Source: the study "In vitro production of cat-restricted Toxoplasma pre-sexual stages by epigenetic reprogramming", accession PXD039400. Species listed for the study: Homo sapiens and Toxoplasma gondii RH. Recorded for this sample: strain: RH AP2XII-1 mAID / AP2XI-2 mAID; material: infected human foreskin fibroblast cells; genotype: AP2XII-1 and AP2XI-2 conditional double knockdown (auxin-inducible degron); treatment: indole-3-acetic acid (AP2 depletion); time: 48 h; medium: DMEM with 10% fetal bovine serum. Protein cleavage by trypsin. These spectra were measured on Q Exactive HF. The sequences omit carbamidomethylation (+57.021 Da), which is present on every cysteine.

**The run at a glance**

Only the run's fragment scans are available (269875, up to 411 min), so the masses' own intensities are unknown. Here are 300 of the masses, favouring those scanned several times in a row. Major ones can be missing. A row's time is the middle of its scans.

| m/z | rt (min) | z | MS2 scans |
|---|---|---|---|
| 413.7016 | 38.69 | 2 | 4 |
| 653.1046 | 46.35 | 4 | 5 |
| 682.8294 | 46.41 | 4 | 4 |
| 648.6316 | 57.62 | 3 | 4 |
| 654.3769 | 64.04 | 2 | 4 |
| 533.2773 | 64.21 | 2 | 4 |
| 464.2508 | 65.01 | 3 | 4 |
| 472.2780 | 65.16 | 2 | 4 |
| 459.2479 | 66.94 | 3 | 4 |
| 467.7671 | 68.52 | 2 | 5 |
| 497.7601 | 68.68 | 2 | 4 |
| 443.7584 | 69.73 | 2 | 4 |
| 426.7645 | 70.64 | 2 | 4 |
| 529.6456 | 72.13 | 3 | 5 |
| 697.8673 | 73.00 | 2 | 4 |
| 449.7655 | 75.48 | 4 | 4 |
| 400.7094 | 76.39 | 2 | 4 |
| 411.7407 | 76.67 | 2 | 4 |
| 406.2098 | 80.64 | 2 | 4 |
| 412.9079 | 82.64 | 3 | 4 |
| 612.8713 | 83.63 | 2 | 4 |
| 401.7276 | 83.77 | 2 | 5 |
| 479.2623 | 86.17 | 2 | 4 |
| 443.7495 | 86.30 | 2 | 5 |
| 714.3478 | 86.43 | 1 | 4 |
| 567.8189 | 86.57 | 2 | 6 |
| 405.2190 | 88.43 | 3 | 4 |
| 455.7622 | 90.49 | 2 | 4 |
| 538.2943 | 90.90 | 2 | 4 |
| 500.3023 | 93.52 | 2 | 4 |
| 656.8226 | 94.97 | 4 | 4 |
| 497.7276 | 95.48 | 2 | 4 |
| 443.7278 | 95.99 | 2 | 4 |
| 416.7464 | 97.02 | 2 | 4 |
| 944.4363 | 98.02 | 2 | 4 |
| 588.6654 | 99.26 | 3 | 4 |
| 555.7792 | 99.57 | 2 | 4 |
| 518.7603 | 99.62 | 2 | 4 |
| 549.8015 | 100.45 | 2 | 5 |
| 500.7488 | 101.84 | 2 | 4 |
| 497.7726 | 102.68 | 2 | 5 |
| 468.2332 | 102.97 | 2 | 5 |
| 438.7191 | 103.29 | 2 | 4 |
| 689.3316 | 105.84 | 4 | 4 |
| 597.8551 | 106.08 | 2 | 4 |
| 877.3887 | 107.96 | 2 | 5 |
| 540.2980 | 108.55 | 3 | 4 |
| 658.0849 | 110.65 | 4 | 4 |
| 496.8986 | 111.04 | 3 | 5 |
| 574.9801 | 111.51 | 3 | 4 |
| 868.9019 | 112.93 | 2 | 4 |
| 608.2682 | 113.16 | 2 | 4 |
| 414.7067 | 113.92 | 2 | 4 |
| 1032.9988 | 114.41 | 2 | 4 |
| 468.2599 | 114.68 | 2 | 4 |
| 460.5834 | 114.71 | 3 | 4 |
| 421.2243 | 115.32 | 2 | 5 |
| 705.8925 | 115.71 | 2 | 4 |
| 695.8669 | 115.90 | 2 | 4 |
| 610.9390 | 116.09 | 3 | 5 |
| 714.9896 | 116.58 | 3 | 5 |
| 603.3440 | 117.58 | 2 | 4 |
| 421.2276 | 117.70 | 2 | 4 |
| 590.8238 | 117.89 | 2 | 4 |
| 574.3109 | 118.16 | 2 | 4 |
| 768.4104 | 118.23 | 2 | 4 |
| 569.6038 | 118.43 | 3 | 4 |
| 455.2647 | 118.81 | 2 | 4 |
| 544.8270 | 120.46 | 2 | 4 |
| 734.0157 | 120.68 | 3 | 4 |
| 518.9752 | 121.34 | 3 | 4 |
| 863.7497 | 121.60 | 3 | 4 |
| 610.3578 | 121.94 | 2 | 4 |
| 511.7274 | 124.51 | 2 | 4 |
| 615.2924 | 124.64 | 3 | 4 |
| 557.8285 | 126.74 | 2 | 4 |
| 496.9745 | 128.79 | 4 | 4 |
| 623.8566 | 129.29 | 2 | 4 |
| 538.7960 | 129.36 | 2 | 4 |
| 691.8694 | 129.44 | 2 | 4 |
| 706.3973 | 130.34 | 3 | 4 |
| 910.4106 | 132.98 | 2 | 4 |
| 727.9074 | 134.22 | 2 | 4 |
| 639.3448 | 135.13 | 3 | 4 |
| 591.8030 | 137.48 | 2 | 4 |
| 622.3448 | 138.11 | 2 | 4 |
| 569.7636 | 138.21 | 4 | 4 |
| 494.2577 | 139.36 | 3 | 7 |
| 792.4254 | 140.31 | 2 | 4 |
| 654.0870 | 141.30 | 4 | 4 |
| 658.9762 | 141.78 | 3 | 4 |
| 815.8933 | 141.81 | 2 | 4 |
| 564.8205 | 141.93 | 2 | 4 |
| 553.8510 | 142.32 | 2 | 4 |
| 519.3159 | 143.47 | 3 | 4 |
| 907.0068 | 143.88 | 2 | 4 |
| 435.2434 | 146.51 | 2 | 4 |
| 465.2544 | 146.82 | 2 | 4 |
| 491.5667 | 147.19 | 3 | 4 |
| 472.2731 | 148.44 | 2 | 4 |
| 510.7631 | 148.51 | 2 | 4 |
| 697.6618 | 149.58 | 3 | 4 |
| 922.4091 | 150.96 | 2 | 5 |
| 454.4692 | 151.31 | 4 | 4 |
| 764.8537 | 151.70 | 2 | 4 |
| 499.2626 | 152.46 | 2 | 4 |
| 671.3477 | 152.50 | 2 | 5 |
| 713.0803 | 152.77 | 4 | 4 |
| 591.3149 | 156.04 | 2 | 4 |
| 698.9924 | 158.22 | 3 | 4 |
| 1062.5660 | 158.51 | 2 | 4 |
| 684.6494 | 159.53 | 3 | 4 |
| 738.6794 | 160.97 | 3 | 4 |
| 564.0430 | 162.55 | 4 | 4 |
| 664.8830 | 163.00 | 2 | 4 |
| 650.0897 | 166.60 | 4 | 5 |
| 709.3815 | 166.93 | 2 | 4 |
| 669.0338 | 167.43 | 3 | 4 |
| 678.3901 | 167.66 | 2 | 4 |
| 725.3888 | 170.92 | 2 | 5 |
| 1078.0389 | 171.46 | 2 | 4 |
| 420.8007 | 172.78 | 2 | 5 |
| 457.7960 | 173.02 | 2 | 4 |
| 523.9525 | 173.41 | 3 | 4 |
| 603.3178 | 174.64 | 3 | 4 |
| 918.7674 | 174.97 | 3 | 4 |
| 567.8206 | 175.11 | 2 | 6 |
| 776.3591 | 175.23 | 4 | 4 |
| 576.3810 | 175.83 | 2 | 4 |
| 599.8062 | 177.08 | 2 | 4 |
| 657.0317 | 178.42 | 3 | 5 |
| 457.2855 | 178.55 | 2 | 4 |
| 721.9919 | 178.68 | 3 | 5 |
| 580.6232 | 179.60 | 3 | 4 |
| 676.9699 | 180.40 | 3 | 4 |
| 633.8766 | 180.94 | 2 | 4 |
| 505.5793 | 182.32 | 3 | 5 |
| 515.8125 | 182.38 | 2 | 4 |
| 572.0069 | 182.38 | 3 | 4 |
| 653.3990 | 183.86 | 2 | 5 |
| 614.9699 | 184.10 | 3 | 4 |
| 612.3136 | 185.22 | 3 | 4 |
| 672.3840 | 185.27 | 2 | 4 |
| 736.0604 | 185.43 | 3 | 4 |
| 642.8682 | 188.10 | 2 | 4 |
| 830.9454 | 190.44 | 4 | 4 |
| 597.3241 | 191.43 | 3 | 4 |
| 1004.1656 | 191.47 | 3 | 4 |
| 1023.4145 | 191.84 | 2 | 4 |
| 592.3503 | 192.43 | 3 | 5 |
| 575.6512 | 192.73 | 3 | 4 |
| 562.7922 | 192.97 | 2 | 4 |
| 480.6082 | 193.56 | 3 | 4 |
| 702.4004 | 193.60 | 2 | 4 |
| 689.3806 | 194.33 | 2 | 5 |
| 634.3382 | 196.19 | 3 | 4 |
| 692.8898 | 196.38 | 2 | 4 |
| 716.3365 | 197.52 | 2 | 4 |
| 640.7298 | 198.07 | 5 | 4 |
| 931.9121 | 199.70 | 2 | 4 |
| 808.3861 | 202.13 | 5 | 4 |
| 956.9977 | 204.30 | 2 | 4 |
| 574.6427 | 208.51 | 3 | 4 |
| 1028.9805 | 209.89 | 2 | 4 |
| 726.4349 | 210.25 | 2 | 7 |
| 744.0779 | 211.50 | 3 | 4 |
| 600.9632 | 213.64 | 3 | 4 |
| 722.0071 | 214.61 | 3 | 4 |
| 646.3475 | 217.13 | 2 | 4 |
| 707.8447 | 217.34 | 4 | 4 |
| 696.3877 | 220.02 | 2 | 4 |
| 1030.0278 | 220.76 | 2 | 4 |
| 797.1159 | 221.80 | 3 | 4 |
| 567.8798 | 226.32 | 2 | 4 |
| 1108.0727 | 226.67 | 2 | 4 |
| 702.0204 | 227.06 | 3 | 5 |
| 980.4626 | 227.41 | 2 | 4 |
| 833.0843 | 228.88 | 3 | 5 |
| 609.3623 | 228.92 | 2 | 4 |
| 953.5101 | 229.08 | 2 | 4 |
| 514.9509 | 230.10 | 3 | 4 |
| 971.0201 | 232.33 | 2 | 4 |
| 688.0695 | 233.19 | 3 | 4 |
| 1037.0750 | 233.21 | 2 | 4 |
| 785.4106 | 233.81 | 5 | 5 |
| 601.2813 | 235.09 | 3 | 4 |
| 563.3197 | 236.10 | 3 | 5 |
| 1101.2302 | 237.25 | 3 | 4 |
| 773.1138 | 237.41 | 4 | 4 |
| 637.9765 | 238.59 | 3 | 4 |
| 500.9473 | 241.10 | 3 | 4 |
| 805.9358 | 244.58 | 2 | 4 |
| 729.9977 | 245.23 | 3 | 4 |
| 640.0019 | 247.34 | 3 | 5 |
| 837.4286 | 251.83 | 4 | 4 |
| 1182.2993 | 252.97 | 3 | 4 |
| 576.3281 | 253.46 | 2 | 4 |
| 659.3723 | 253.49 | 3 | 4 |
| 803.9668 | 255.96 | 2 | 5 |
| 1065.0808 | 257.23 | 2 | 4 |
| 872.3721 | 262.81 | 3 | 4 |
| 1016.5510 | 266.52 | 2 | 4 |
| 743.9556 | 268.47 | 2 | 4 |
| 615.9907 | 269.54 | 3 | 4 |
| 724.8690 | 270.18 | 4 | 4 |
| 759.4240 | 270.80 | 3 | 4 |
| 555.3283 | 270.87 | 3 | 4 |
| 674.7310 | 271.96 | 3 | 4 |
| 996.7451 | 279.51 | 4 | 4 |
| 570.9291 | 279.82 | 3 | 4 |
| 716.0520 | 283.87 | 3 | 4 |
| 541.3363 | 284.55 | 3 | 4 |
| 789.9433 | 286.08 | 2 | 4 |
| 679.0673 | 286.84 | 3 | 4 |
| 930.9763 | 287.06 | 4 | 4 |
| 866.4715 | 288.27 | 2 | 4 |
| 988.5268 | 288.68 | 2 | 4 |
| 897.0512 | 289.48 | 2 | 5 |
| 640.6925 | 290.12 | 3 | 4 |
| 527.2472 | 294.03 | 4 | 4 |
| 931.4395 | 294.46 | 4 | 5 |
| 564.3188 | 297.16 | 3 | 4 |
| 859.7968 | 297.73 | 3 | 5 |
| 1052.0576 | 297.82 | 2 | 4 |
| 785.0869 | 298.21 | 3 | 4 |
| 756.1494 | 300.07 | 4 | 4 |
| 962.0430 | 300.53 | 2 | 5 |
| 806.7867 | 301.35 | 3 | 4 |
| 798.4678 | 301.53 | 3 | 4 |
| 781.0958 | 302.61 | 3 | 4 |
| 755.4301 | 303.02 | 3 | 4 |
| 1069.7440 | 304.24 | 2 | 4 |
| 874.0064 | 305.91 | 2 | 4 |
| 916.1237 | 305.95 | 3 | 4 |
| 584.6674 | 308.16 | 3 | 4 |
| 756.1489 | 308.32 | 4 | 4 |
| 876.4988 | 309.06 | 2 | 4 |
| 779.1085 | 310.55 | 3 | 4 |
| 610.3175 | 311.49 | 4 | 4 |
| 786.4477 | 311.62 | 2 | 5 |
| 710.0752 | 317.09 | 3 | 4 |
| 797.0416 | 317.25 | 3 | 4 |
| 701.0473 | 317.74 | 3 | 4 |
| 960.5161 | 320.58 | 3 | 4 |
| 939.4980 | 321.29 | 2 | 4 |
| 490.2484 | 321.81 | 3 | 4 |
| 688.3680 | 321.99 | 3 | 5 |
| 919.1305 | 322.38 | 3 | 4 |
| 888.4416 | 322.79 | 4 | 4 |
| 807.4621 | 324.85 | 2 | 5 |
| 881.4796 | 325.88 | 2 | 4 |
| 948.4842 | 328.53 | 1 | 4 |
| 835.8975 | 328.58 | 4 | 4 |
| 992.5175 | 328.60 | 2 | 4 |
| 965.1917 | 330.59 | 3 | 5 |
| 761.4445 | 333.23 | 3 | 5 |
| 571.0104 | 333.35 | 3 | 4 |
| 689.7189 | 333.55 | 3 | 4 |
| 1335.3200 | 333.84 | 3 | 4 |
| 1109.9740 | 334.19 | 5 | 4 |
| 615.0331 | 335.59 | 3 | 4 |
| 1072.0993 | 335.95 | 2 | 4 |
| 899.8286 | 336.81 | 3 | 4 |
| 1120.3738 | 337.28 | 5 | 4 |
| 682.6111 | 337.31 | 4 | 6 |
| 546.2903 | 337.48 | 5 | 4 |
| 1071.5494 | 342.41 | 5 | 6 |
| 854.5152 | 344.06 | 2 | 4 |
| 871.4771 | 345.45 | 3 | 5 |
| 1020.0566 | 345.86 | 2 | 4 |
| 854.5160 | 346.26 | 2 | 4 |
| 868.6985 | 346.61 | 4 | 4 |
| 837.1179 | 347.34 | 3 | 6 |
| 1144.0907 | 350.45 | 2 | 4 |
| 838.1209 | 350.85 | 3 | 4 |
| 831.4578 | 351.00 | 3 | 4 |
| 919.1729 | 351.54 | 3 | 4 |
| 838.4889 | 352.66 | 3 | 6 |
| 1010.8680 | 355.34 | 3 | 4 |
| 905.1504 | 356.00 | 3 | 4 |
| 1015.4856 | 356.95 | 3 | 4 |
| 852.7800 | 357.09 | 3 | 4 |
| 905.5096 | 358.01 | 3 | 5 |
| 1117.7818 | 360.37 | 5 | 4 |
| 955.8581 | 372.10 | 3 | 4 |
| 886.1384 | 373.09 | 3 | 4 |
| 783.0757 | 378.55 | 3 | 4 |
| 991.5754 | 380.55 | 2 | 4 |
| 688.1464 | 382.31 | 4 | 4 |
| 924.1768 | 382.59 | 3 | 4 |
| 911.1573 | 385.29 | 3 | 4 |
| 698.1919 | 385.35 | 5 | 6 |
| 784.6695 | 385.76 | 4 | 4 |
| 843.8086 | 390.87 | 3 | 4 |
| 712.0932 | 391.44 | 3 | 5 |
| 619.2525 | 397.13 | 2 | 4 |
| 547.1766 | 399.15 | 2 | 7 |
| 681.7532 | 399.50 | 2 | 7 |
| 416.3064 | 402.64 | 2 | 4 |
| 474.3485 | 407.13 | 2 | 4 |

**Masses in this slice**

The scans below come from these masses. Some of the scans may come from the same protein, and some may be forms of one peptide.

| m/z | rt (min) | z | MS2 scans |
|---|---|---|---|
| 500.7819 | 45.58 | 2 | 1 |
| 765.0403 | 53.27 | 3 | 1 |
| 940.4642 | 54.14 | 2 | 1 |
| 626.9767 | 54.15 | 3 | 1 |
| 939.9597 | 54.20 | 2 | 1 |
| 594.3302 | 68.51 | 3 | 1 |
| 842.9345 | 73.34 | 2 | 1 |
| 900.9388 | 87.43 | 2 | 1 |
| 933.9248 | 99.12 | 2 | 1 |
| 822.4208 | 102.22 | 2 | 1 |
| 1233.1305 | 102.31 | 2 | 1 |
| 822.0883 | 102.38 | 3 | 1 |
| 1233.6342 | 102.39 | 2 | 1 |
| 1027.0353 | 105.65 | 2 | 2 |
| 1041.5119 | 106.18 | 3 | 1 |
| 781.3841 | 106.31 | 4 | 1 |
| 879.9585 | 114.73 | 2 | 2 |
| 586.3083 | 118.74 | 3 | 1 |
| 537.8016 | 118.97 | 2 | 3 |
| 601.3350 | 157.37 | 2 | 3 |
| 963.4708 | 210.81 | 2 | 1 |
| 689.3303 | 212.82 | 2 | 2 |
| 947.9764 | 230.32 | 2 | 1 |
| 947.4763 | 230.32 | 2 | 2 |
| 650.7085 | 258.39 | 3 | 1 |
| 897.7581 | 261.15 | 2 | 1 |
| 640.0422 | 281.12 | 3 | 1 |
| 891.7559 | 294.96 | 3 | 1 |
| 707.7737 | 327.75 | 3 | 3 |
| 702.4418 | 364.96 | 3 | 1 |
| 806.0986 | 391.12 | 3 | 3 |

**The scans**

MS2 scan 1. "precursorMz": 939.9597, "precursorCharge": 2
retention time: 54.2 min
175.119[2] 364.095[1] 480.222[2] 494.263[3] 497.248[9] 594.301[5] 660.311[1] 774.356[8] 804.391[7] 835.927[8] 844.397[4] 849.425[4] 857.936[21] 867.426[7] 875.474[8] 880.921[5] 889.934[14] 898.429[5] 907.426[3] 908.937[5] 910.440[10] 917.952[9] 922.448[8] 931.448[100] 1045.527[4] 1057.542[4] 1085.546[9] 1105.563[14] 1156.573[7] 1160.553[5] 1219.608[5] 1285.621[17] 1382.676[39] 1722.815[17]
Peak assignments: 175.119 -> y1 +R; 594.301 -> y4 +QQY; 1105.563 -> y9; 1219.608 -> y10 +N; 1382.676 -> y11 +Y; 1722.815 -> y14 +PQD; 497.248 -> b4; 660.311 -> b5 +Y; 774.356 -> b6 +N; 1085.546 -> b9 +PTL; 1156.573 -> b10 +A; 1285.621 -> b11 +E; 480.222 -> b4-NH3; 844.397 -> b14-NH3++; 1057.542 -> a9; 931.448 -> precursor-NH3++
Putative peptide: RPQDYNPTLAEQQYR (very high, 99%)

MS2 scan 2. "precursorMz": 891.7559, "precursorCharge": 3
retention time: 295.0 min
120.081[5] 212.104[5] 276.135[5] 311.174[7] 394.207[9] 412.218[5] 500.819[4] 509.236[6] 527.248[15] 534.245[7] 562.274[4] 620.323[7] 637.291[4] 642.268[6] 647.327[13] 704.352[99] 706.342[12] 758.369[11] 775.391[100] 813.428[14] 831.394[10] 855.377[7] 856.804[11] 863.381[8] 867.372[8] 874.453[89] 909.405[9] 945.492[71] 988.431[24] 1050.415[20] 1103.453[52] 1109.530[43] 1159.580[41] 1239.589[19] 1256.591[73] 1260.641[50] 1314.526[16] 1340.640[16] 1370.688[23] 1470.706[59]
Peak assignments: 534.245 -> y4; 647.327 -> y5 +L; 704.352 -> y6 +G; 775.391 -> y7 +A; 874.453 -> y8 +V; 945.492 -> y9 +A; 1159.580 -> y11 +DV; 1260.641 -> y12 +T; 276.135 -> b3 +GFA; 988.431 -> b8; 1103.453 -> b9 +D; 1314.526 -> b11 +PN; 758.369 -> y7-NH3; 212.104 -> internal PN; 311.174 -> internal PNV; 412.218 -> internal PNVT; 527.248 -> internal PNVTD; 120.081 -> immonium F
Putative peptide: GFAFCEYLDPNVTDVAVAGLNNMR (very high, 99%)

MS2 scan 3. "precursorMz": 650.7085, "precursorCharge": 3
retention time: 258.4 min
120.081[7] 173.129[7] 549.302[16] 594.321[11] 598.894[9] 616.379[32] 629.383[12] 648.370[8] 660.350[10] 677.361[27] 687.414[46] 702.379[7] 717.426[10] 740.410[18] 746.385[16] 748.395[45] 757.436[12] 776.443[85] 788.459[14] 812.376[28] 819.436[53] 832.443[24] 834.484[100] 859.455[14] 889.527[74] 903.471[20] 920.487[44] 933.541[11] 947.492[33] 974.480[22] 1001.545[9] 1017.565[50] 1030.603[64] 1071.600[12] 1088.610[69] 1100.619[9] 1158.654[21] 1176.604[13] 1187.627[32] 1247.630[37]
Peak assignments: 616.379 -> y5; 687.414 -> y6 +A; 834.484 -> y7 +F; 933.541 -> y8 +V; 1030.603 -> y9 +P; 1158.654 -> y11 +GA; 648.370 -> y12++ +H; 920.487 -> b8; 1017.565 -> b9 +P; 702.379 -> b13-H2O++; 120.081 -> immonium F
Putative peptide: W[+31.9898]PILLHGAPVFASQILR (very low, 35%); something unlisted (moderate, 65%)

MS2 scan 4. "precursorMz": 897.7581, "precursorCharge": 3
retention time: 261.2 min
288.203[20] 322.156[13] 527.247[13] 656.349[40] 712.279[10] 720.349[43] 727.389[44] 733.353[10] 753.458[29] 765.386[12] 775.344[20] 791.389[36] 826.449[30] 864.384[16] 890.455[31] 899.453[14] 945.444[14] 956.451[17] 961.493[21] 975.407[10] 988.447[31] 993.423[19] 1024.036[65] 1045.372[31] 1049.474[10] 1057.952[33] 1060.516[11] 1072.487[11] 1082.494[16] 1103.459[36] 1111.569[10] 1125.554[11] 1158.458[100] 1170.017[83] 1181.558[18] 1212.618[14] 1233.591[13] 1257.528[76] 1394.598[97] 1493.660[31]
Peak assignments: 322.156 -> y2 +M[+15.9949]R; 720.349 -> y6; 791.389 -> y7 +A; 890.455 -> y8 +V; 961.493 -> y9 +A; 712.279 -> b6; 1103.459 -> b9 +YLD; 656.349 -> y6-CH4SO; 727.389 -> y7-CH4SO; 899.453 -> y17-NH3++
Putative peptide: GFAFCEYLDPNVTDVAVAGLNNM[+15.9949]R selected as M+2 (high, 85%); something unlisted (very low, 15%)

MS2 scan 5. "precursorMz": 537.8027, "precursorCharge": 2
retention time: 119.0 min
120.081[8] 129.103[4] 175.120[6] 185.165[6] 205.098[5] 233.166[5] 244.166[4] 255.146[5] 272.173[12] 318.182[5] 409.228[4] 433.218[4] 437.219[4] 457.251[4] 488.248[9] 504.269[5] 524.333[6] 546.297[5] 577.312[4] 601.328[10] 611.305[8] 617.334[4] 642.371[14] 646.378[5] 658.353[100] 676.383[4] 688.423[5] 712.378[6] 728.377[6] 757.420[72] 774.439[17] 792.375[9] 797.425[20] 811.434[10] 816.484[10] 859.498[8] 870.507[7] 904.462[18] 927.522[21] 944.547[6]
Peak assignments: 175.120 -> y1 +R; 272.173 -> y2 +P; 488.248 -> y4 +SE; 601.328 -> y5 +L; 658.353 -> y6 +G; 757.420 -> y7 +V; 870.507 -> y8 +L; 927.522 -> y9 +G; 205.098 -> b2 +FG; 318.182 -> b3 +L; 255.146 -> y2-NH3; 120.081 -> immonium F
Putative peptide: FGLVGLSEPR (very high, 99%)
Looks chimeric with: KPTWAAGVADALSGNR/3 at m/z 538.62, with 433.218 -> y4; 546.297 -> y5; 617.334 -> y6; 712.378 -> b7

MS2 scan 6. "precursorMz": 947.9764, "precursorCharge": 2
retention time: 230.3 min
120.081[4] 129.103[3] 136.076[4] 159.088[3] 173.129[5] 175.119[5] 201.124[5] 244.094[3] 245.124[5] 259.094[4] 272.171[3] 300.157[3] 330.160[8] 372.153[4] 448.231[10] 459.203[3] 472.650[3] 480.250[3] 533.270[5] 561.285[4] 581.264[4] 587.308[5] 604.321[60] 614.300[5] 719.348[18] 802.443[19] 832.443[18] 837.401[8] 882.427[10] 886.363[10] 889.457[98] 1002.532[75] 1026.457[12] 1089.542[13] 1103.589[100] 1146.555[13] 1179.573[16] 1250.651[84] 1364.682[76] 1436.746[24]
Peak assignments: 175.119 -> y1 +R; 448.231 -> y3 +SW; 604.321 -> y5 +GV; 719.348 -> y6 +D; 832.443 -> y7 +L; 889.457 -> y8 +G; 1002.532 -> y9 +L; 1103.589 -> y10 +T; 1250.651 -> y11 +F; 1364.682 -> y12 +N; 201.124 -> b2 +SI; 330.160 -> b3 +E; 459.203 -> b4 +E; 173.129 -> a2; 259.094 -> internal EE; 120.081 -> immonium F
Putative peptide: SIEEANFTLGLDGVSWR selected as M+1 (very high, 99%)

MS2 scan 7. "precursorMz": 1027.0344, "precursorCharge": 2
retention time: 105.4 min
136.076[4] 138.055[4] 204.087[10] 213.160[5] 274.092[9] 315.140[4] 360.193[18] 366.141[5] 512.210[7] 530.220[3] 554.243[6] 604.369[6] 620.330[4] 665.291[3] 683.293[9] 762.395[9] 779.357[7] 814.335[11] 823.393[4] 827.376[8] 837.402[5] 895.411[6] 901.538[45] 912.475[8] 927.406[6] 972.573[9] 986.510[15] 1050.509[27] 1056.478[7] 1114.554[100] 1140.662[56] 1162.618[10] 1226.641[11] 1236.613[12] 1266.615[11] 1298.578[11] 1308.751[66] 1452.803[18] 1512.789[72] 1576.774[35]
Peak assignments: 604.369 -> y6; 901.538 -> y9 +PSI; 972.573 -> y10 +A; 1140.662 -> y12 +PA; 1308.751 -> y14 +PA; 1452.803 -> y16 +GS; 530.220 -> b7; 512.210 -> b7-H2O
Putative peptide: AGADGSAAGSPAPAAPSIVGTLSK (high, 90%)

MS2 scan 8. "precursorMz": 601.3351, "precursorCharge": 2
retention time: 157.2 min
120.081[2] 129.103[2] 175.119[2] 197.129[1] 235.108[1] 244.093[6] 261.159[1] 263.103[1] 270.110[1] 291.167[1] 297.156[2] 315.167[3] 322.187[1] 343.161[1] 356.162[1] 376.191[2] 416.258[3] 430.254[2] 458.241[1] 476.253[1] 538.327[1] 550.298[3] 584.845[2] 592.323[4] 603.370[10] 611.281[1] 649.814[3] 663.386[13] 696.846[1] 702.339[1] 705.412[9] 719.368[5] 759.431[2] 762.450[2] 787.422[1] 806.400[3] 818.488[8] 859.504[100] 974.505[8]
Peak assignments: 175.119 -> y1 +R; 322.187 -> y2 +F; 550.298 -> y4 +VE; 663.386 -> y5 +L; 762.450 -> y6 +V; 859.504 -> y7 +P; 430.254 -> y7++; 244.093 -> b3 +GEG; 343.161 -> b4 +V; 315.167 -> a4; 592.323 -> precursor-H2O++; 197.129 -> internal VP; 538.327 -> internal PVLVE; 120.081 -> immonium F
Putative peptide: GEGVPVLVEFR (very high, 99%)

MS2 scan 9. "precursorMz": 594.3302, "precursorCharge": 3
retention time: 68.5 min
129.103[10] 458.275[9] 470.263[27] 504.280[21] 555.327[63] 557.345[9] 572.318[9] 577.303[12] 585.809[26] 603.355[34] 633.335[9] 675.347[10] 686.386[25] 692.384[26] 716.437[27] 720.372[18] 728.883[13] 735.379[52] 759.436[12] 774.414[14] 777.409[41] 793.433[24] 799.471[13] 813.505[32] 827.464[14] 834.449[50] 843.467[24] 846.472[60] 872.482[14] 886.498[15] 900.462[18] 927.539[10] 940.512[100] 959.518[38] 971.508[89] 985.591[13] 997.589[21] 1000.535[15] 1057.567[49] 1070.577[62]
Peak assignments: 572.318 -> y5; 735.379 -> y6 +Y; 834.449 -> y7 +V; 971.508 -> y8 +H; 1070.577 -> y9 +V; 728.883 -> y13++; 777.409 -> y14++ +P; 720.372 -> y13-NH3++
Putative peptide: KVPGDTIVHVYVNPSR (high, 90%)

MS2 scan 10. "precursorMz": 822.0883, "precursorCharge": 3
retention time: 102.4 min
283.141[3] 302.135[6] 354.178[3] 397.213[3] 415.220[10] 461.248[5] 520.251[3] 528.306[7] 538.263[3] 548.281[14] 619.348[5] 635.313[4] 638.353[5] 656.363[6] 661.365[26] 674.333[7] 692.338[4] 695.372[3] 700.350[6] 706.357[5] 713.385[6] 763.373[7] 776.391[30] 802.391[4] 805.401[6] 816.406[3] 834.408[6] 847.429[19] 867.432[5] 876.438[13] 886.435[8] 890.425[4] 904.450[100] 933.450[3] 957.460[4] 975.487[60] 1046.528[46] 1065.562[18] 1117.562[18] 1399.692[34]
Peak assignments: 461.248 -> y4; 548.281 -> y5 +S; 661.365 -> y6 +L; 776.391 -> y7 +D; 847.429 -> y8 +A; 904.450 -> y9 +G; 975.487 -> y10 +A; 1046.528 -> y11 +A; 1117.562 -> y12 +A; 1399.692 -> y16; 700.350 -> y16++; 876.438 -> y20++; 302.135 -> b3 +TAE; 415.220 -> b4 +L; 528.306 -> b5 +I; 656.363 -> b6 +Q; 713.385 -> b7 +G; 1065.562 -> b11; 886.435 -> y9-H2O; 867.432 -> y20-H2O++; 397.213 -> b4-H2O; 638.353 -> b6-H2O; 695.372 -> b7-H2O; 816.406 -> precursor-NH3+++; 283.141 -> internal QGP; 354.178 -> internal PGGAA
Putative peptide: TAELIQGPPGTPGGAAAAGADLSAQSR (very high, 99%)

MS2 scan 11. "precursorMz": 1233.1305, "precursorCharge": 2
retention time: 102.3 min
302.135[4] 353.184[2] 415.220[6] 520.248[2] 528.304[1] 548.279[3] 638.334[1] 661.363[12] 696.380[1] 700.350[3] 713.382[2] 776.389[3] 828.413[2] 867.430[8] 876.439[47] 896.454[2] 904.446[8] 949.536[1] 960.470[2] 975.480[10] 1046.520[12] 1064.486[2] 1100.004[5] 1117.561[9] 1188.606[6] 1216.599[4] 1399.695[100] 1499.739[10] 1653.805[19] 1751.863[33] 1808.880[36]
Peak assignments: 548.279 -> y5; 661.363 -> y6 +L; 776.389 -> y7 +D; 904.446 -> y9 +GA; 975.480 -> y10 +A; 1046.520 -> y11 +A; 1117.561 -> y12 +A; 1188.606 -> y13 +A; 1399.695 -> y16 +PGG; 700.350 -> y16++; 1751.863 -> y20; 876.439 -> y20++; 1808.880 -> y21 +G; 302.135 -> b3 +TAE; 415.220 -> b4 +L; 528.304 -> b5 +I; 713.382 -> b7 +QG; 867.430 -> y20-H2O++; 960.470 -> y22-NH3++; 353.184 -> internal PPGT
Putative peptide: TAELIQGPPGTPGGAAAAGADLSAQSR selected as M+1 (very high, 99%)

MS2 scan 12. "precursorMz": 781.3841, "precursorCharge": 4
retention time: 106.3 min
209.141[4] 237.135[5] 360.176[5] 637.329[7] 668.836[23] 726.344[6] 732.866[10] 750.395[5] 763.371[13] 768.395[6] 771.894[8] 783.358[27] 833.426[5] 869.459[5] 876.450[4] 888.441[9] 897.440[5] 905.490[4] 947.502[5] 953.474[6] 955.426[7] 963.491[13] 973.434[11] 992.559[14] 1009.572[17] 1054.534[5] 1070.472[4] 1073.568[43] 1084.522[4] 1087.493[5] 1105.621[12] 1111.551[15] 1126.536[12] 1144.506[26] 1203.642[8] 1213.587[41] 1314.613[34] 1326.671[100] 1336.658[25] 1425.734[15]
Peak assignments: 953.474 -> y9; 1054.534 -> y10 +T; 1111.551 -> y11 +G; 1336.658 -> y13 +PQ; 668.836 -> y13++; 732.866 -> y15++ +GA; 768.395 -> y16++ +A; 897.440 -> y19++ +GSN; 750.395 -> y7-NH3; 888.441 -> y19-H2O++
Putative peptide: SQNLLGDAAATSSLGSNAGAPQGTGEHAVDVAR (low, 60%); something unlisted (low, 40%)
Looks chimeric with: HVISYSLSPFEQR/2 at m/z 781.90, with 237.135 -> b2; 763.371 -> y6; 963.491 -> y8; 1213.587 -> y10; 1326.671 -> y11; 1425.734 -> y12

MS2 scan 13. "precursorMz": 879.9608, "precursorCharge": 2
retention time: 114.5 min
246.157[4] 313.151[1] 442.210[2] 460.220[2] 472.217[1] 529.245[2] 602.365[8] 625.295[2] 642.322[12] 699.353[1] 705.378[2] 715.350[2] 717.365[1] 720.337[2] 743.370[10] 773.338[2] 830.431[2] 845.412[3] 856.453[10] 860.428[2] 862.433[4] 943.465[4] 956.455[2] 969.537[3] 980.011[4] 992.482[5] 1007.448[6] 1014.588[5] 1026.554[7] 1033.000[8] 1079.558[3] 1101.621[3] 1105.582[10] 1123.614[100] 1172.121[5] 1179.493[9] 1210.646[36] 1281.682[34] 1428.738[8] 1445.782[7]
Peak assignments: 246.157 -> y2 +AR; 642.322 -> y6; 743.370 -> y7 +T; 856.453 -> y8 +L; 969.537 -> y9 +L; 1026.554 -> y10 +G; 1123.614 -> y11 +P; 1210.646 -> y12 +S; 1281.682 -> y13 +A; 625.295 -> y6-NH3; 313.151 -> b4-H2O; 460.220 -> b5-H2O
Putative peptide: TAASFASPGLLTPSPDAR (very high, 99%)

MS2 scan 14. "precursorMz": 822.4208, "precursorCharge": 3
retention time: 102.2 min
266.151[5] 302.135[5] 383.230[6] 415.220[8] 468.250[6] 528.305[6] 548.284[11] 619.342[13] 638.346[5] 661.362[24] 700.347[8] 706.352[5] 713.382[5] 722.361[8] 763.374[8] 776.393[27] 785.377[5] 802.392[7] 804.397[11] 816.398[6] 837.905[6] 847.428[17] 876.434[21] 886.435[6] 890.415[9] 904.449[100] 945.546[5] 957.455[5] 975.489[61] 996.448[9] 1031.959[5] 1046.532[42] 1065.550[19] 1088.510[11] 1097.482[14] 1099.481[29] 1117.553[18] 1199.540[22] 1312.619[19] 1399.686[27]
Peak assignments: 548.284 -> y5; 661.362 -> y6 +L; 776.393 -> y7 +D; 847.428 -> y8 +A; 904.449 -> y9 +G; 975.489 -> y10 +A; 1046.532 -> y11 +A; 1117.553 -> y12 +A; 1399.686 -> y16; 700.347 -> y16++; 876.434 -> y20++; 302.135 -> b3 +TAE; 415.220 -> b4 +L; 528.305 -> b5 +I; 713.382 -> b7 +QG; 1065.550 -> b11; 886.435 -> y9-H2O; 638.346 -> b6-H2O; 816.398 -> precursor-NH3+++
Putative peptide: TAELIQGPPGTPGGAAAAGADLSAQSR selected as M+1 (very high, 99%)

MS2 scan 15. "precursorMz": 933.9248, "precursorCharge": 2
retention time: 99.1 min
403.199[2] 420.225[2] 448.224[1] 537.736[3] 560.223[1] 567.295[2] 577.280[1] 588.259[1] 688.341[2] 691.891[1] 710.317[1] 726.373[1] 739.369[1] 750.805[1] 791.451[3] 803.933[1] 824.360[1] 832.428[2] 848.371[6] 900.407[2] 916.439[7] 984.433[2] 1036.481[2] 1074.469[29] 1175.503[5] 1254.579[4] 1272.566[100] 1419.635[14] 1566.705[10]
Peak assignments: 688.341 -> y8; 848.371 -> y9 +C; 1074.469 -> y11 +PE; 537.736 -> y11++; 1175.503 -> y12 +T; 588.259 -> y12++; 1272.566 -> y13 +P; 1419.635 -> y14 +F; 710.317 -> y14++; 1566.705 -> y15 +F; 448.224 -> b5; 577.280 -> b6-H2O; 420.225 -> a5
Putative peptide: GSGVFFPTPECSGGSGAPR (high, 90%)

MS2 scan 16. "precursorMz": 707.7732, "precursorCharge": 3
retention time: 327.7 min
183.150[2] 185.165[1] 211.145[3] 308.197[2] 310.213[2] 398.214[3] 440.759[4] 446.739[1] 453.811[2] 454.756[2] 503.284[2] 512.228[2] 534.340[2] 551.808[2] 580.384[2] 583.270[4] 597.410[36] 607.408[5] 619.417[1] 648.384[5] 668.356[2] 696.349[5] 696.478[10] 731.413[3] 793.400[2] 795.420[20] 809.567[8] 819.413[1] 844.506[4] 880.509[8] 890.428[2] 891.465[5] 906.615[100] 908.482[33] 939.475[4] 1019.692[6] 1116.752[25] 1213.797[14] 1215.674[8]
Peak assignments: 597.410 -> y5; 696.478 -> y6 +V; 809.567 -> y7 +L; 906.615 -> y8 +P; 453.811 -> y8++; 1019.692 -> y9 +L; 1116.752 -> y10 +P; 1213.797 -> y11 +P; 607.408 -> y11++; 534.340 -> b5; 648.384 -> b6 +N; 795.420 -> b7 +M[+15.9949]; 398.214 -> b7++; 454.756 -> b8++ +L; 503.284 -> b9++ +P; 551.808 -> b10++ +P; 580.384 -> y5-NH3; 844.506 -> b8-CH4SO; 185.165 -> a2; 183.150 -> internal LP-CO; 211.145 -> internal LP; 308.197 -> internal LPP; 310.213 -> internal PLV; 512.228 -> internal IHNM[+15.9949]; 619.417 -> internal PLVPVL
Putative peptide: VIAIHNM[+15.9949]LPPLPLVPVLLR (very high, 99%)

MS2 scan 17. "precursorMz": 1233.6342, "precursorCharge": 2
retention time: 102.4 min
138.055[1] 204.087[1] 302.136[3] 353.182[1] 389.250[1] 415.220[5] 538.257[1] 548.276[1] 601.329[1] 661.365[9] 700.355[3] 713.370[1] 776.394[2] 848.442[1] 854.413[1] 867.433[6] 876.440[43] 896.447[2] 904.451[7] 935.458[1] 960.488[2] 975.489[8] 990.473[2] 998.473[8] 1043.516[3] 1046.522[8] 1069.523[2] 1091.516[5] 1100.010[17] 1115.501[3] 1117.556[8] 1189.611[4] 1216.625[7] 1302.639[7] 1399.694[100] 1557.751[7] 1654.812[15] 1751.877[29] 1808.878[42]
Peak assignments: 548.276 -> y5; 661.365 -> y6 +L; 776.394 -> y7 +D; 904.451 -> y9 +GA; 975.489 -> y10 +A; 1046.522 -> y11 +A; 1117.556 -> y12 +A; 1302.639 -> y15 +GGA; 1399.694 -> y16 +P; 700.355 -> y16++; 1557.751 -> y18 +GT; 1654.812 -> y19 +P; 1751.877 -> y20 +P; 876.440 -> y20++; 1808.878 -> y21 +G; 302.136 -> b3 +TAE; 415.220 -> b4 +L; 867.433 -> y20-H2O++; 896.447 -> y21-NH3++; 353.182 -> internal PPGT
Putative peptide: TAELIQGPPGTPGGAAAAGADLSAQSR selected as M+2 (very high, 99%)

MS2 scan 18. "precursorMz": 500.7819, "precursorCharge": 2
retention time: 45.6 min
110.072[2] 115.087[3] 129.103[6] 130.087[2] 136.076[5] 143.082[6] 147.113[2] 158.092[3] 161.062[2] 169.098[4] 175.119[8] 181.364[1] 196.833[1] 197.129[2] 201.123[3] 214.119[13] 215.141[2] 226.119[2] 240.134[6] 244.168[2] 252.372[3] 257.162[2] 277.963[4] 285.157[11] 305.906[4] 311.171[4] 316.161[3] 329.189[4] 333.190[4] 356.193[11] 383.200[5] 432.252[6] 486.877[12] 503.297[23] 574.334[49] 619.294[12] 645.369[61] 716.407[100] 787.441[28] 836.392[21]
Peak assignments: 175.119 -> y1 +R; 333.190 -> y3 +SA; 432.252 -> y4 +V; 503.297 -> y5 +A; 574.334 -> y6 +A; 645.369 -> y7 +A; 716.407 -> y8 +A; 787.441 -> y9 +A; 143.082 -> b2 +AA; 214.119 -> b3 +A; 285.157 -> b4 +A; 356.193 -> b5 +A; 158.092 -> y1-NH3; 316.161 -> y3-NH3; 115.087 -> a2; 257.162 -> a4
Putative peptide: AAAAAAAAVSAR (very high, 99%)

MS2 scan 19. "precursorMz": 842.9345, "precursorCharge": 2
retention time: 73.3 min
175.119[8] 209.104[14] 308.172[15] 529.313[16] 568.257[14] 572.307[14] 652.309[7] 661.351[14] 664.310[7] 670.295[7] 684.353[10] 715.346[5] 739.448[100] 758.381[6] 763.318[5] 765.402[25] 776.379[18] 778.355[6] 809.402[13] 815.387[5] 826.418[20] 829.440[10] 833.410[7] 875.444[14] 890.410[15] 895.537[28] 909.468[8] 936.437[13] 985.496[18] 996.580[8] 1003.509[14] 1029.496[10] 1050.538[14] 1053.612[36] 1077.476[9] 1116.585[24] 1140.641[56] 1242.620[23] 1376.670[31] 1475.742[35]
Peak assignments: 175.119 -> y1 +R; 529.313 -> y5; 739.448 -> y7 +PL; 895.537 -> y9 +GV; 996.580 -> y10 +T; 1053.612 -> y11 +G; 1140.641 -> y12 +S
Putative peptide: VEEGESGTGVPLPAVSR selected as M+1 (high, 90%)

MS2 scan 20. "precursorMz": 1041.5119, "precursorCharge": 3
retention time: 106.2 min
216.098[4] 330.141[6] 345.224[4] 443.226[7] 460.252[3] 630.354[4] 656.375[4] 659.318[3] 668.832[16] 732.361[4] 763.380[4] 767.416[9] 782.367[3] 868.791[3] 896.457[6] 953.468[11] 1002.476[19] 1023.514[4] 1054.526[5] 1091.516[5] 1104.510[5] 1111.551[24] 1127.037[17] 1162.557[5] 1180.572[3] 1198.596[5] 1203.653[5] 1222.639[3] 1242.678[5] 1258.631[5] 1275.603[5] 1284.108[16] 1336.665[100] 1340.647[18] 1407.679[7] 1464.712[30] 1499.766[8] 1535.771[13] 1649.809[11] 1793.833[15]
Peak assignments: 345.224 -> y3 +VAR; 460.252 -> y4 +D; 630.354 -> y6 +AV; 767.416 -> y7 +H; 896.457 -> y8 +E; 953.468 -> y9 +G; 1054.526 -> y10 +T; 1111.551 -> y11 +G; 1336.665 -> y13 +PQ; 668.832 -> y13++; 1407.679 -> y14 +A; 1464.712 -> y15 +G; 1535.771 -> y16 +A; 1649.809 -> y17 +N; 1793.833 -> y19 +GS; 1091.516 -> y23++; 1127.037 -> y24++ +A; 1162.557 -> y25++ +A; 1284.108 -> y28++ +GDA; 1340.647 -> y29++ +L; 216.098 -> b2 +SQ; 330.141 -> b3 +N; 443.226 -> b4 +L; 1275.603 -> y28-NH3++; 782.367 -> b8-NH3
Putative peptide: SQNLLGDAAATSSLGSNAGAPQGTGEHAVDVAR (very high, 99%)

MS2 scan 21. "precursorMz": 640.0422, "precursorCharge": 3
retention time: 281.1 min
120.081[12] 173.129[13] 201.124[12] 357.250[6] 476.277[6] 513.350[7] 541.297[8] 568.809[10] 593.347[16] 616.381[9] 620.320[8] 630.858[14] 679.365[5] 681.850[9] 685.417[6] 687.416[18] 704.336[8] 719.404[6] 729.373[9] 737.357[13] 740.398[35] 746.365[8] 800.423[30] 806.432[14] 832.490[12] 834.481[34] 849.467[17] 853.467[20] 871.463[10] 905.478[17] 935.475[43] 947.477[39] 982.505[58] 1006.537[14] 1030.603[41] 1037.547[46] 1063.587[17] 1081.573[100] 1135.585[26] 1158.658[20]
Peak assignments: 616.381 -> y5; 687.416 -> y6 +A; 834.481 -> y7 +F; 1030.603 -> y9 +PV; 1158.658 -> y11 +GA; 120.081 -> immonium F
Putative peptide: WPILLHGAPVFASQILR (high, 90%)

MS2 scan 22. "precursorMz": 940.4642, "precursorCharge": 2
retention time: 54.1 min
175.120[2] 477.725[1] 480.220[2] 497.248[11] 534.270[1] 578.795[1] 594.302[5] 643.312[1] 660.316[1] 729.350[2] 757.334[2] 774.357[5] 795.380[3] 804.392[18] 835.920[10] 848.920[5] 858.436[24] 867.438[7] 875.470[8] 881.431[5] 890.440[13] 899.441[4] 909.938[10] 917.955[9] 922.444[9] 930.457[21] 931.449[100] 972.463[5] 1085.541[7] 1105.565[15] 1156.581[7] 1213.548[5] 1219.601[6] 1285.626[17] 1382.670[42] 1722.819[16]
Peak assignments: 175.120 -> y1 +R; 594.302 -> y4 +QQY; 1105.565 -> y9; 1219.601 -> y10 +N; 1382.670 -> y11 +Y; 1722.819 -> y14 +PQD; 497.248 -> b4; 660.316 -> b5 +Y; 774.357 -> b6 +N; 972.463 -> b8 +PT; 1085.541 -> b9 +L; 1156.581 -> b10 +A; 578.795 -> b10++; 1285.626 -> b11 +E; 643.312 -> b11++; 890.440 -> y7-NH3; 480.220 -> b4-NH3; 757.334 -> b6-NH3; 477.725 -> b8-H2O++; 534.270 -> b9-H2O++; 931.449 -> precursor-NH3++
Putative peptide: RPQDYNPTLAEQQYR selected as M+1 (very high, 99%)

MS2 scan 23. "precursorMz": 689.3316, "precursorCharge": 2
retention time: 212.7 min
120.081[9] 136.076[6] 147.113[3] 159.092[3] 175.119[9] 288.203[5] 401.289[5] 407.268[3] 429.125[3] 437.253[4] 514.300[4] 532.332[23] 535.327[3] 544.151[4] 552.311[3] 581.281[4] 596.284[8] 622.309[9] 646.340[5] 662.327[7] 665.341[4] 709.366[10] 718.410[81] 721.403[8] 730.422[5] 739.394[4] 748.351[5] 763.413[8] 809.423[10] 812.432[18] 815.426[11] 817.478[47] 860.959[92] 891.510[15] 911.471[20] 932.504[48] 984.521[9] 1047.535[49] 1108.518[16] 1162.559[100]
Peak assignments: 175.119 -> y1 +R; 288.203 -> y2 +L; 401.289 -> y3 +L; 532.332 -> y4 +M; 718.410 -> y5 +W; 817.478 -> y6 +V; 932.504 -> y7 +D; 1047.535 -> y8 +D; 1162.559 -> y9 +D; 429.125 -> b4-NH3; 544.151 -> b5-NH3; 159.092 -> immonium W
Putative peptide: TNDDDVWMLLR (very high, 99%)

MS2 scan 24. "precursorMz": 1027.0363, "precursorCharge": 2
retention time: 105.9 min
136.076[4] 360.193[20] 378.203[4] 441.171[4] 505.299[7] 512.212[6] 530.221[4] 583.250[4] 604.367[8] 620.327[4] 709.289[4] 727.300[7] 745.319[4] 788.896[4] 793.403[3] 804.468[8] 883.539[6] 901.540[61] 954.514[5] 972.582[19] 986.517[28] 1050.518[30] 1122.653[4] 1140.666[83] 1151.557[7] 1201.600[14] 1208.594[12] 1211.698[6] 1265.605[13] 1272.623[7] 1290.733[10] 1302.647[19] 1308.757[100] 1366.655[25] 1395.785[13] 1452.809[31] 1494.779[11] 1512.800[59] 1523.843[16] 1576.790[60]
Same precursor as scan 7. The peaks in common include that scan's b7, y6, y9, y10, y12, y14 and y16.
Peak assignments: 505.299 -> y5; 604.367 -> y6 +V; 901.540 -> y9 +PSI; 972.582 -> y10 +A; 1140.666 -> y12 +PA; 1211.698 -> y13 +A; 1308.757 -> y14 +P; 1395.785 -> y15 +S; 1452.809 -> y16 +G; 1523.843 -> y17 +A; 530.221 -> b7; 745.319 -> b10 +AGS; 1122.653 -> y12-H2O; 1290.733 -> y14-H2O; 441.171 -> b6-H2O; 512.212 -> b7-H2O; 583.250 -> b8-H2O; 727.300 -> b10-H2O
Putative peptide: AGADGSAAGSPAPAAPSIVGTLSK (high, 90%)

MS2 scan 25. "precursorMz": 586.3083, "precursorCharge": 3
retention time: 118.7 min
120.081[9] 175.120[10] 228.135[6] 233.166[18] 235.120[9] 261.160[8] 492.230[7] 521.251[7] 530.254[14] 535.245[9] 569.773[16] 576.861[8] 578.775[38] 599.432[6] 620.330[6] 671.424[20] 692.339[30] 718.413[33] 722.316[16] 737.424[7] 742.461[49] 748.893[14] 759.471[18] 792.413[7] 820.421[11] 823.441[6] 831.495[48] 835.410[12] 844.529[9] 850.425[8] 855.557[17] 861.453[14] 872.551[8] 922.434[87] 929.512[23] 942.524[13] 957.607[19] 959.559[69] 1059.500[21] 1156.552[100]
Peak assignments: 492.230 -> y4; 722.316 -> y6 +TE; 835.410 -> y7 +I; 922.434 -> y8 +S; 1059.500 -> y9 +H; 530.254 -> y9++; 1156.552 -> y10 +P; 578.775 -> y10++; 692.339 -> y13++ +GGL; 748.893 -> y14++ +I; 261.160 -> b2 +IF; 521.251 -> y9-H2O++; 569.773 -> y10-H2O++; 233.166 -> a2; 228.135 -> internal IGG; 235.120 -> internal PH; 120.081 -> immonium F
Putative peptide: IFIGGLPHSITEQGCK (very high, 99%)

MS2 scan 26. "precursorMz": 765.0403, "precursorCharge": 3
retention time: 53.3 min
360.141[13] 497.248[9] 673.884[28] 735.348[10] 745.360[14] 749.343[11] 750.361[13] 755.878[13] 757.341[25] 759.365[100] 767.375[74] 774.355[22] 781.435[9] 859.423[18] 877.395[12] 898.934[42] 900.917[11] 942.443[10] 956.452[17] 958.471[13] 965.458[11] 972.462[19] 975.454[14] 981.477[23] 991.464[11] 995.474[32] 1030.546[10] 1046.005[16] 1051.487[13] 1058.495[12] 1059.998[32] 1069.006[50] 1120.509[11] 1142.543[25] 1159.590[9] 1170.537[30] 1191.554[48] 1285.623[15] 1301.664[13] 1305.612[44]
Relative to scan 1, this peptide measures about 414.19 Da heavier. Recurring here: that scan's b4, b6 and b11.
Peak assignments: 898.934 -> y14++; 956.452 -> y15++ +D; 1069.006 -> y17++ +PQ; 497.248 -> b4; 774.355 -> b6 +YN; 972.462 -> b8 +PT; 1285.623 -> b11 +LAE; 995.474 -> b16++; 1059.998 -> b17++ +E; 735.348 -> y5-NH3; 991.464 -> y7-NH3; 1120.509 -> y8-NH3; 1051.487 -> b17-NH3++; 759.365 -> precursor-NH3+++
Putative peptide: RPQDYNPTLAEQQYREER (high, 90%)

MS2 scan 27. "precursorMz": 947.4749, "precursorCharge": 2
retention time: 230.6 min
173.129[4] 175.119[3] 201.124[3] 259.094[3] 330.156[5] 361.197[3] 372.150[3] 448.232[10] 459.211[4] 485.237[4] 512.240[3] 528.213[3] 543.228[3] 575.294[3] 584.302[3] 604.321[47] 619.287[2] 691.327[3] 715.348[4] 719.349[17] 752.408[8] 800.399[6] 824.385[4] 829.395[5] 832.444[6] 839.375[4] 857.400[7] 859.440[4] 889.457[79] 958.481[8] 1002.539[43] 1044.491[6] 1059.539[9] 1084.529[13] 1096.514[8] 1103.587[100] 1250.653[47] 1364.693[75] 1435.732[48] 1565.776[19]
Peak assignments: 175.119 -> y1 +R; 361.197 -> y2 +W; 448.232 -> y3 +S; 604.321 -> y5 +GV; 719.349 -> y6 +D; 832.444 -> y7 +L; 889.457 -> y8 +G; 1002.539 -> y9 +L; 1103.587 -> y10 +T; 1250.653 -> y11 +F; 1364.693 -> y12 +N; 1435.732 -> y13 +A; 201.124 -> b2 +SI; 459.211 -> b4 +EE; 512.240 -> b5-H2O; 1044.491 -> b10-H2O; 173.129 -> a2; 259.094 -> internal EE
Putative peptide: SIEEANFTLGLDGVSWR (very high, 99%)

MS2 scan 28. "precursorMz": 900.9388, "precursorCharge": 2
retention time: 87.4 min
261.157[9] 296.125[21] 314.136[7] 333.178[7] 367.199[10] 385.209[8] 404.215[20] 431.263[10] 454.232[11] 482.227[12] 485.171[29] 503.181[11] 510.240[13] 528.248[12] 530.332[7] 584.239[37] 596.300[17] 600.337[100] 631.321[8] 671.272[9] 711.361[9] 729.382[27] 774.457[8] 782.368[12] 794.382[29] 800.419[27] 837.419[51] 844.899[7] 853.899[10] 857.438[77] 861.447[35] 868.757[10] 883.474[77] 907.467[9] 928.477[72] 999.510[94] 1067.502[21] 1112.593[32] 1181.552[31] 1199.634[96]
Peak assignments: 333.178 -> y3 +GEK; 404.215 -> y4 +A; 600.337 -> y6 +PV; 729.382 -> y7 +E; 800.419 -> y8 +A; 857.438 -> y9 +G; 928.477 -> y10 +A; 999.510 -> y11 +A; 1112.593 -> y12 +L; 1199.634 -> y13 +S; 503.181 -> b4; 711.361 -> y7-H2O; 485.171 -> b4-H2O; 584.239 -> b5-H2O; 671.272 -> b6-H2O; 296.125 -> internal DPT-H2O; 314.136 -> internal DPT; 385.209 -> internal PTVS; 454.232 -> internal PVAGE
Putative peptide: [+42.0106]-M[+15.9949]DPTVSLAAGAEPVAGEK (very high, 99%)

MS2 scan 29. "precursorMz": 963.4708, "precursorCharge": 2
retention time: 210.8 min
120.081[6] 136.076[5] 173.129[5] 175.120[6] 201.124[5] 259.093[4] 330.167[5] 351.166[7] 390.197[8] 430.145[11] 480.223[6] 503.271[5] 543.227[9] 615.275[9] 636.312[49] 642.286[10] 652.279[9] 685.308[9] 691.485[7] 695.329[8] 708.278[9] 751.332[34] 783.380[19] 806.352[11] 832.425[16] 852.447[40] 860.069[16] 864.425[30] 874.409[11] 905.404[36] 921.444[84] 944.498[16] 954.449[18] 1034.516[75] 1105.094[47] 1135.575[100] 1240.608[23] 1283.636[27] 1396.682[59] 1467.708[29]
Against scan 27, this peptide measures about 31.99 Da heavier. Shared peaks include that scan's b2 and y1. Moved by the same mass: scan 27's y3 to 480.223, y5 to 636.312, y6 to 751.332, y7 to 864.425, y8 to 921.444.
Peak assignments: 175.120 -> y1 +R; 480.223 -> y3 +SW[+31.9898]; 636.312 -> y5 +GV; 751.332 -> y6 +D; 864.425 -> y7 +L; 921.444 -> y8 +G; 1034.516 -> y9 +L; 1135.575 -> y10 +T; 1396.682 -> y12 +NF; 1467.708 -> y13 +A; 201.124 -> b2 +SI; 330.167 -> b3 +E; 874.409 -> b8-H2O; 173.129 -> a2; 954.449 -> precursor-H2O++; 259.093 -> internal EE; 120.081 -> immonium F
Putative peptide: SIEEANFTLGLDGVSW[+31.9898]R (high, 85%); something unlisted (very low, 15%)

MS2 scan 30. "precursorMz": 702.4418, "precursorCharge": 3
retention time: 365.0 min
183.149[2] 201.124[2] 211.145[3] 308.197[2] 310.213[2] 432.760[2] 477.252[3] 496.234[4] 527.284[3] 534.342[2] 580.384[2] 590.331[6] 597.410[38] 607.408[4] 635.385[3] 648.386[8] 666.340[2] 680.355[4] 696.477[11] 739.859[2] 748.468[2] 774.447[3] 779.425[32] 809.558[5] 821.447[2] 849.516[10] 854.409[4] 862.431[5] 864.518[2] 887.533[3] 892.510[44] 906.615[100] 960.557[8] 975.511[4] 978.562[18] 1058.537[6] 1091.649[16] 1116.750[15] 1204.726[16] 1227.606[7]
Relative to scan 16, the neutral mass is about 15.99 Da lighter. Recurring here: that scan's b5, b6, y5, y6, y7, y8, y10 and y11++. Shifted by that mass: that scan's b7 to 779.425.
Peak assignments: 597.410 -> y5; 696.477 -> y6 +V; 809.558 -> y7 +L; 906.615 -> y8 +P; 1116.750 -> y10 +PL; 607.408 -> y11++ +P; 534.342 -> b5; 648.386 -> b6 +N; 779.425 -> b7 +M; 892.510 -> b8 +L; 580.384 -> y5-NH3; 864.518 -> a8; 183.149 -> internal LP-CO; 211.145 -> internal LP; 308.197 -> internal LPP; 310.213 -> internal PLV; 496.234 -> internal IHNM
Putative peptide: VIAIHNMLPPLPLVPVLLR (very high, 99%)
Looks chimeric with: TVLLETLFTVLR/2 at m/z 702.93, with 201.124 -> b2; 635.385 -> y5; 849.516 -> y7; 978.562 -> y8; 1091.649 -> y9; 1204.726 -> y10

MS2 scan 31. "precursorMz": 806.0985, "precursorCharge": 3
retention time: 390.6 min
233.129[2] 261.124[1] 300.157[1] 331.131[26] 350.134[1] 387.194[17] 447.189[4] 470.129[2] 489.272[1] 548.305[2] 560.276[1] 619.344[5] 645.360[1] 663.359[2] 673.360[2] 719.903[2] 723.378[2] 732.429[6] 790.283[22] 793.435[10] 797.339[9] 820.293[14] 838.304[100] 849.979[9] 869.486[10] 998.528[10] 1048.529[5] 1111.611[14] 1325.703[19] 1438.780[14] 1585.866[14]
Peak assignments: 548.305 -> y6; 619.344 -> y7 +A; 732.429 -> y8 +L; 869.486 -> y9 +H; 998.528 -> y10 +E; 1111.611 -> y11 +L; 1325.703 -> y13 +DV; 663.359 -> y13++; 1438.780 -> y14 +I; 719.903 -> y14++; 1585.866 -> y15 +F; 793.435 -> y15++; 849.979 -> y16++ +L; 300.157 -> internal GEI; 350.134 -> internal YGE; 447.189 -> internal PYGE; 489.272 -> internal LFID; 560.276 -> internal PYGEI; 673.360 -> internal PYGEIL
Putative peptide: ASPYGEILFIDVLEHLATSAAAK (high, 90%)

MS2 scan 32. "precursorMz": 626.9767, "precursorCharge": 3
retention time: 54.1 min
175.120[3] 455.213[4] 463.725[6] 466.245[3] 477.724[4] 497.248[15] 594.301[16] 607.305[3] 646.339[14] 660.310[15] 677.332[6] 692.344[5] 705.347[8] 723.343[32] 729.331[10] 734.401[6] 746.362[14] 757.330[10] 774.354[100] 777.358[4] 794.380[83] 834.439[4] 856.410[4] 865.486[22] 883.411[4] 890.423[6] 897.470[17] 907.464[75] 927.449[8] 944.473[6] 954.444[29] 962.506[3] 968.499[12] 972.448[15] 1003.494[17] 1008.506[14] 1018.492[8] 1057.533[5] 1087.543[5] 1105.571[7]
The same neutral mass as scan 1, at another charge and at about the same time. Shared peaks include that scan's b4, b5, b6, y1, y4 and y9.
Peak assignments: 175.120 -> y1 +R; 466.245 -> y3 +QY; 594.301 -> y4 +Q; 723.343 -> y5 +E; 794.380 -> y6 +A; 907.464 -> y7 +L; 1008.506 -> y8 +T; 1105.571 -> y9 +P; 497.248 -> b4; 660.310 -> b5 +Y; 774.354 -> b6 +N; 972.448 -> b8 +PT; 777.358 -> y6-NH3; 757.330 -> b6-NH3; 954.444 -> b8-H2O; 477.724 -> b8-H2O++; 746.362 -> a6
Putative peptide: RPQDYNPTLAEQQYR (very high, 99%)

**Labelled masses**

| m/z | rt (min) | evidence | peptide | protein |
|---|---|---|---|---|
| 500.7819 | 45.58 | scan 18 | AAAAAAAAVSAR | RNA recognition motif-containing protein (A0A7J6KBS0) |
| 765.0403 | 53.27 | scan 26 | RPQDYNPTLAEQQYREER | RNA recognition motif-containing protein (A0A7J6KBS0) |
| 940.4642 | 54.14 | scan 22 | RPQDYNPTLAEQQYR selected as M+1 | RNA recognition motif-containing protein (A0A7J6KBS0) |
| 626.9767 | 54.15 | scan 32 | RPQDYNPTLAEQQYR | RNA recognition motif-containing protein (A0A7J6KBS0) |
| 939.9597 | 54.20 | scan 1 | RPQDYNPTLAEQQYR | RNA recognition motif-containing protein (A0A7J6KBS0) |
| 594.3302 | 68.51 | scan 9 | KVPGDTIVHVYVNPSR | RNA recognition motif-containing protein (A0A7J6KBS0) |
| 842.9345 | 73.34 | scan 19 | VEEGESGTGVPLPAVSR selected as M+1 | Phosphodiesterase (B6KFK7) |
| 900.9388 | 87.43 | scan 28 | [+42.0106]-M[+15.9949]DPTVSLAAGAEPVAGEK | RNA recognition motif-containing protein (A0A7J6KBS0) |
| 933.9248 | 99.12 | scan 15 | GSGVFFPTPECSGGSGAPR | Phosphodiesterase (B6KFK7) |
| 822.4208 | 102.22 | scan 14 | TAELIQGPPGTPGGAAAAGADLSAQSR selected as M+1 | RNA recognition motif-containing protein (A0A7J6KBS0) |
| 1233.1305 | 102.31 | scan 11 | TAELIQGPPGTPGGAAAAGADLSAQSR selected as M+1 | RNA recognition motif-containing protein (A0A7J6KBS0) |
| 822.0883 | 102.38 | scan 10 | TAELIQGPPGTPGGAAAAGADLSAQSR | RNA recognition motif-containing protein (A0A7J6KBS0) |
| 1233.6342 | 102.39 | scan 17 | TAELIQGPPGTPGGAAAAGADLSAQSR selected as M+2 | RNA recognition motif-containing protein (A0A7J6KBS0) |
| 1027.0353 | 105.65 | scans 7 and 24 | AGADGSAAGSPAPAAPSIVGTLSK | RNA recognition motif-containing protein (A0A7J6KBS0) |
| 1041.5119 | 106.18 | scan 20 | SQNLLGDAAATSSLGSNAGAPQGTGEHAVDVAR | RNA recognition motif-containing protein (A0A7J6KBS0) |
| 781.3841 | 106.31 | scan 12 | SQNLLGDAAATSSLGSNAGAPQGTGEHAVDVAR (uncertain) | RNA recognition motif-containing protein (A0A7J6KBS0), if the peptide is right |
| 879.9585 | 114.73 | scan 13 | TAASFASPGLLTPSPDAR | RNA recognition motif-containing protein (A0A7J6KBS0) |
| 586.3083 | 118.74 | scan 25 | IFIGGLPHSITEQGCK | RNA recognition motif-containing protein (A0A7J6KBS0) |
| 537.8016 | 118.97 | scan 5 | FGLVGLSEPR | Phosphodiesterase (B6KFK7) |
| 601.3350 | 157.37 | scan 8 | GEGVPVLVEFR | RNA recognition motif-containing protein (A0A7J6KBS0) |
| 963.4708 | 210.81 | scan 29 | SIEEANFTLGLDGVSW[+31.9898]R | RNA recognition motif-containing protein (A0A7J6KBS0) |
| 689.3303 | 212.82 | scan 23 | TNDDDVWMLLR | Phosphodiesterase (B6KFK7) |
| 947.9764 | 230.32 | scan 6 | SIEEANFTLGLDGVSWR selected as M+1 | RNA recognition motif-containing protein (A0A7J6KBS0) |
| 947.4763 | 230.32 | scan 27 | SIEEANFTLGLDGVSWR | RNA recognition motif-containing protein (A0A7J6KBS0) |
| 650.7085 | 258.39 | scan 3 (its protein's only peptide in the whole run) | W[+31.9898]PILLHGAPVFASQILR (only a guess) | Putative transmembrane protein (B9QQJ9), if the peptide is right (rests on one peptide) |
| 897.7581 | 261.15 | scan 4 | GFAFCEYLDPNVTDVAVAGLNNM[+15.9949]R selected as M+2 | RNA recognition motif-containing protein (A0A7J6KBS0) |
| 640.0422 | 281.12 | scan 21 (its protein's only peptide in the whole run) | WPILLHGAPVFASQILR | Putative transmembrane protein (B9QQJ9) (rests on one peptide) |
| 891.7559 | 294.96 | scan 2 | GFAFCEYLDPNVTDVAVAGLNNMR | RNA recognition motif-containing protein (A0A7J6KBS0) |
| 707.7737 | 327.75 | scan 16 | VIAIHNM[+15.9949]LPPLPLVPVLLR | RNA recognition motif-containing protein (A0A7J6KBS0) |
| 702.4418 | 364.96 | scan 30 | VIAIHNMLPPLPLVPVLLR | RNA recognition motif-containing protein (A0A7J6KBS0) |
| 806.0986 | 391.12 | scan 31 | ASPYGEILFIDVLEHLATSAAAK | RNA recognition motif-containing protein (A0A7J6KBS0) |

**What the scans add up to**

- Scans 1, 2, 4, 6, 7, 8, 9, 10, 11, 13, 14, 16, 17, 18, 20, 22, 24, 25, 26, 27, 28, 29, 30, 31 and 32: 15 peptides of RNA recognition motif-containing protein (TGRH88_015820, A0A7J6KBS0, Toxoplasma gondii). These scans cover residues 1-18, 35-52, 98-142, 159-185, 219-234, 243-259, 267-284, 331-346, 371-394, 413-455 and 466-499 of its 712 residues. Scan 12 may belong here too.
- Scans 5, 15, 19 and 23: 4 peptides of Phosphodiesterase (BN1205_089830, B6KFK7, Toxoplasma gondii). These scans cover residues 47-56, 116-132, 999-1009 and 1161-1179 of its 1281 residues.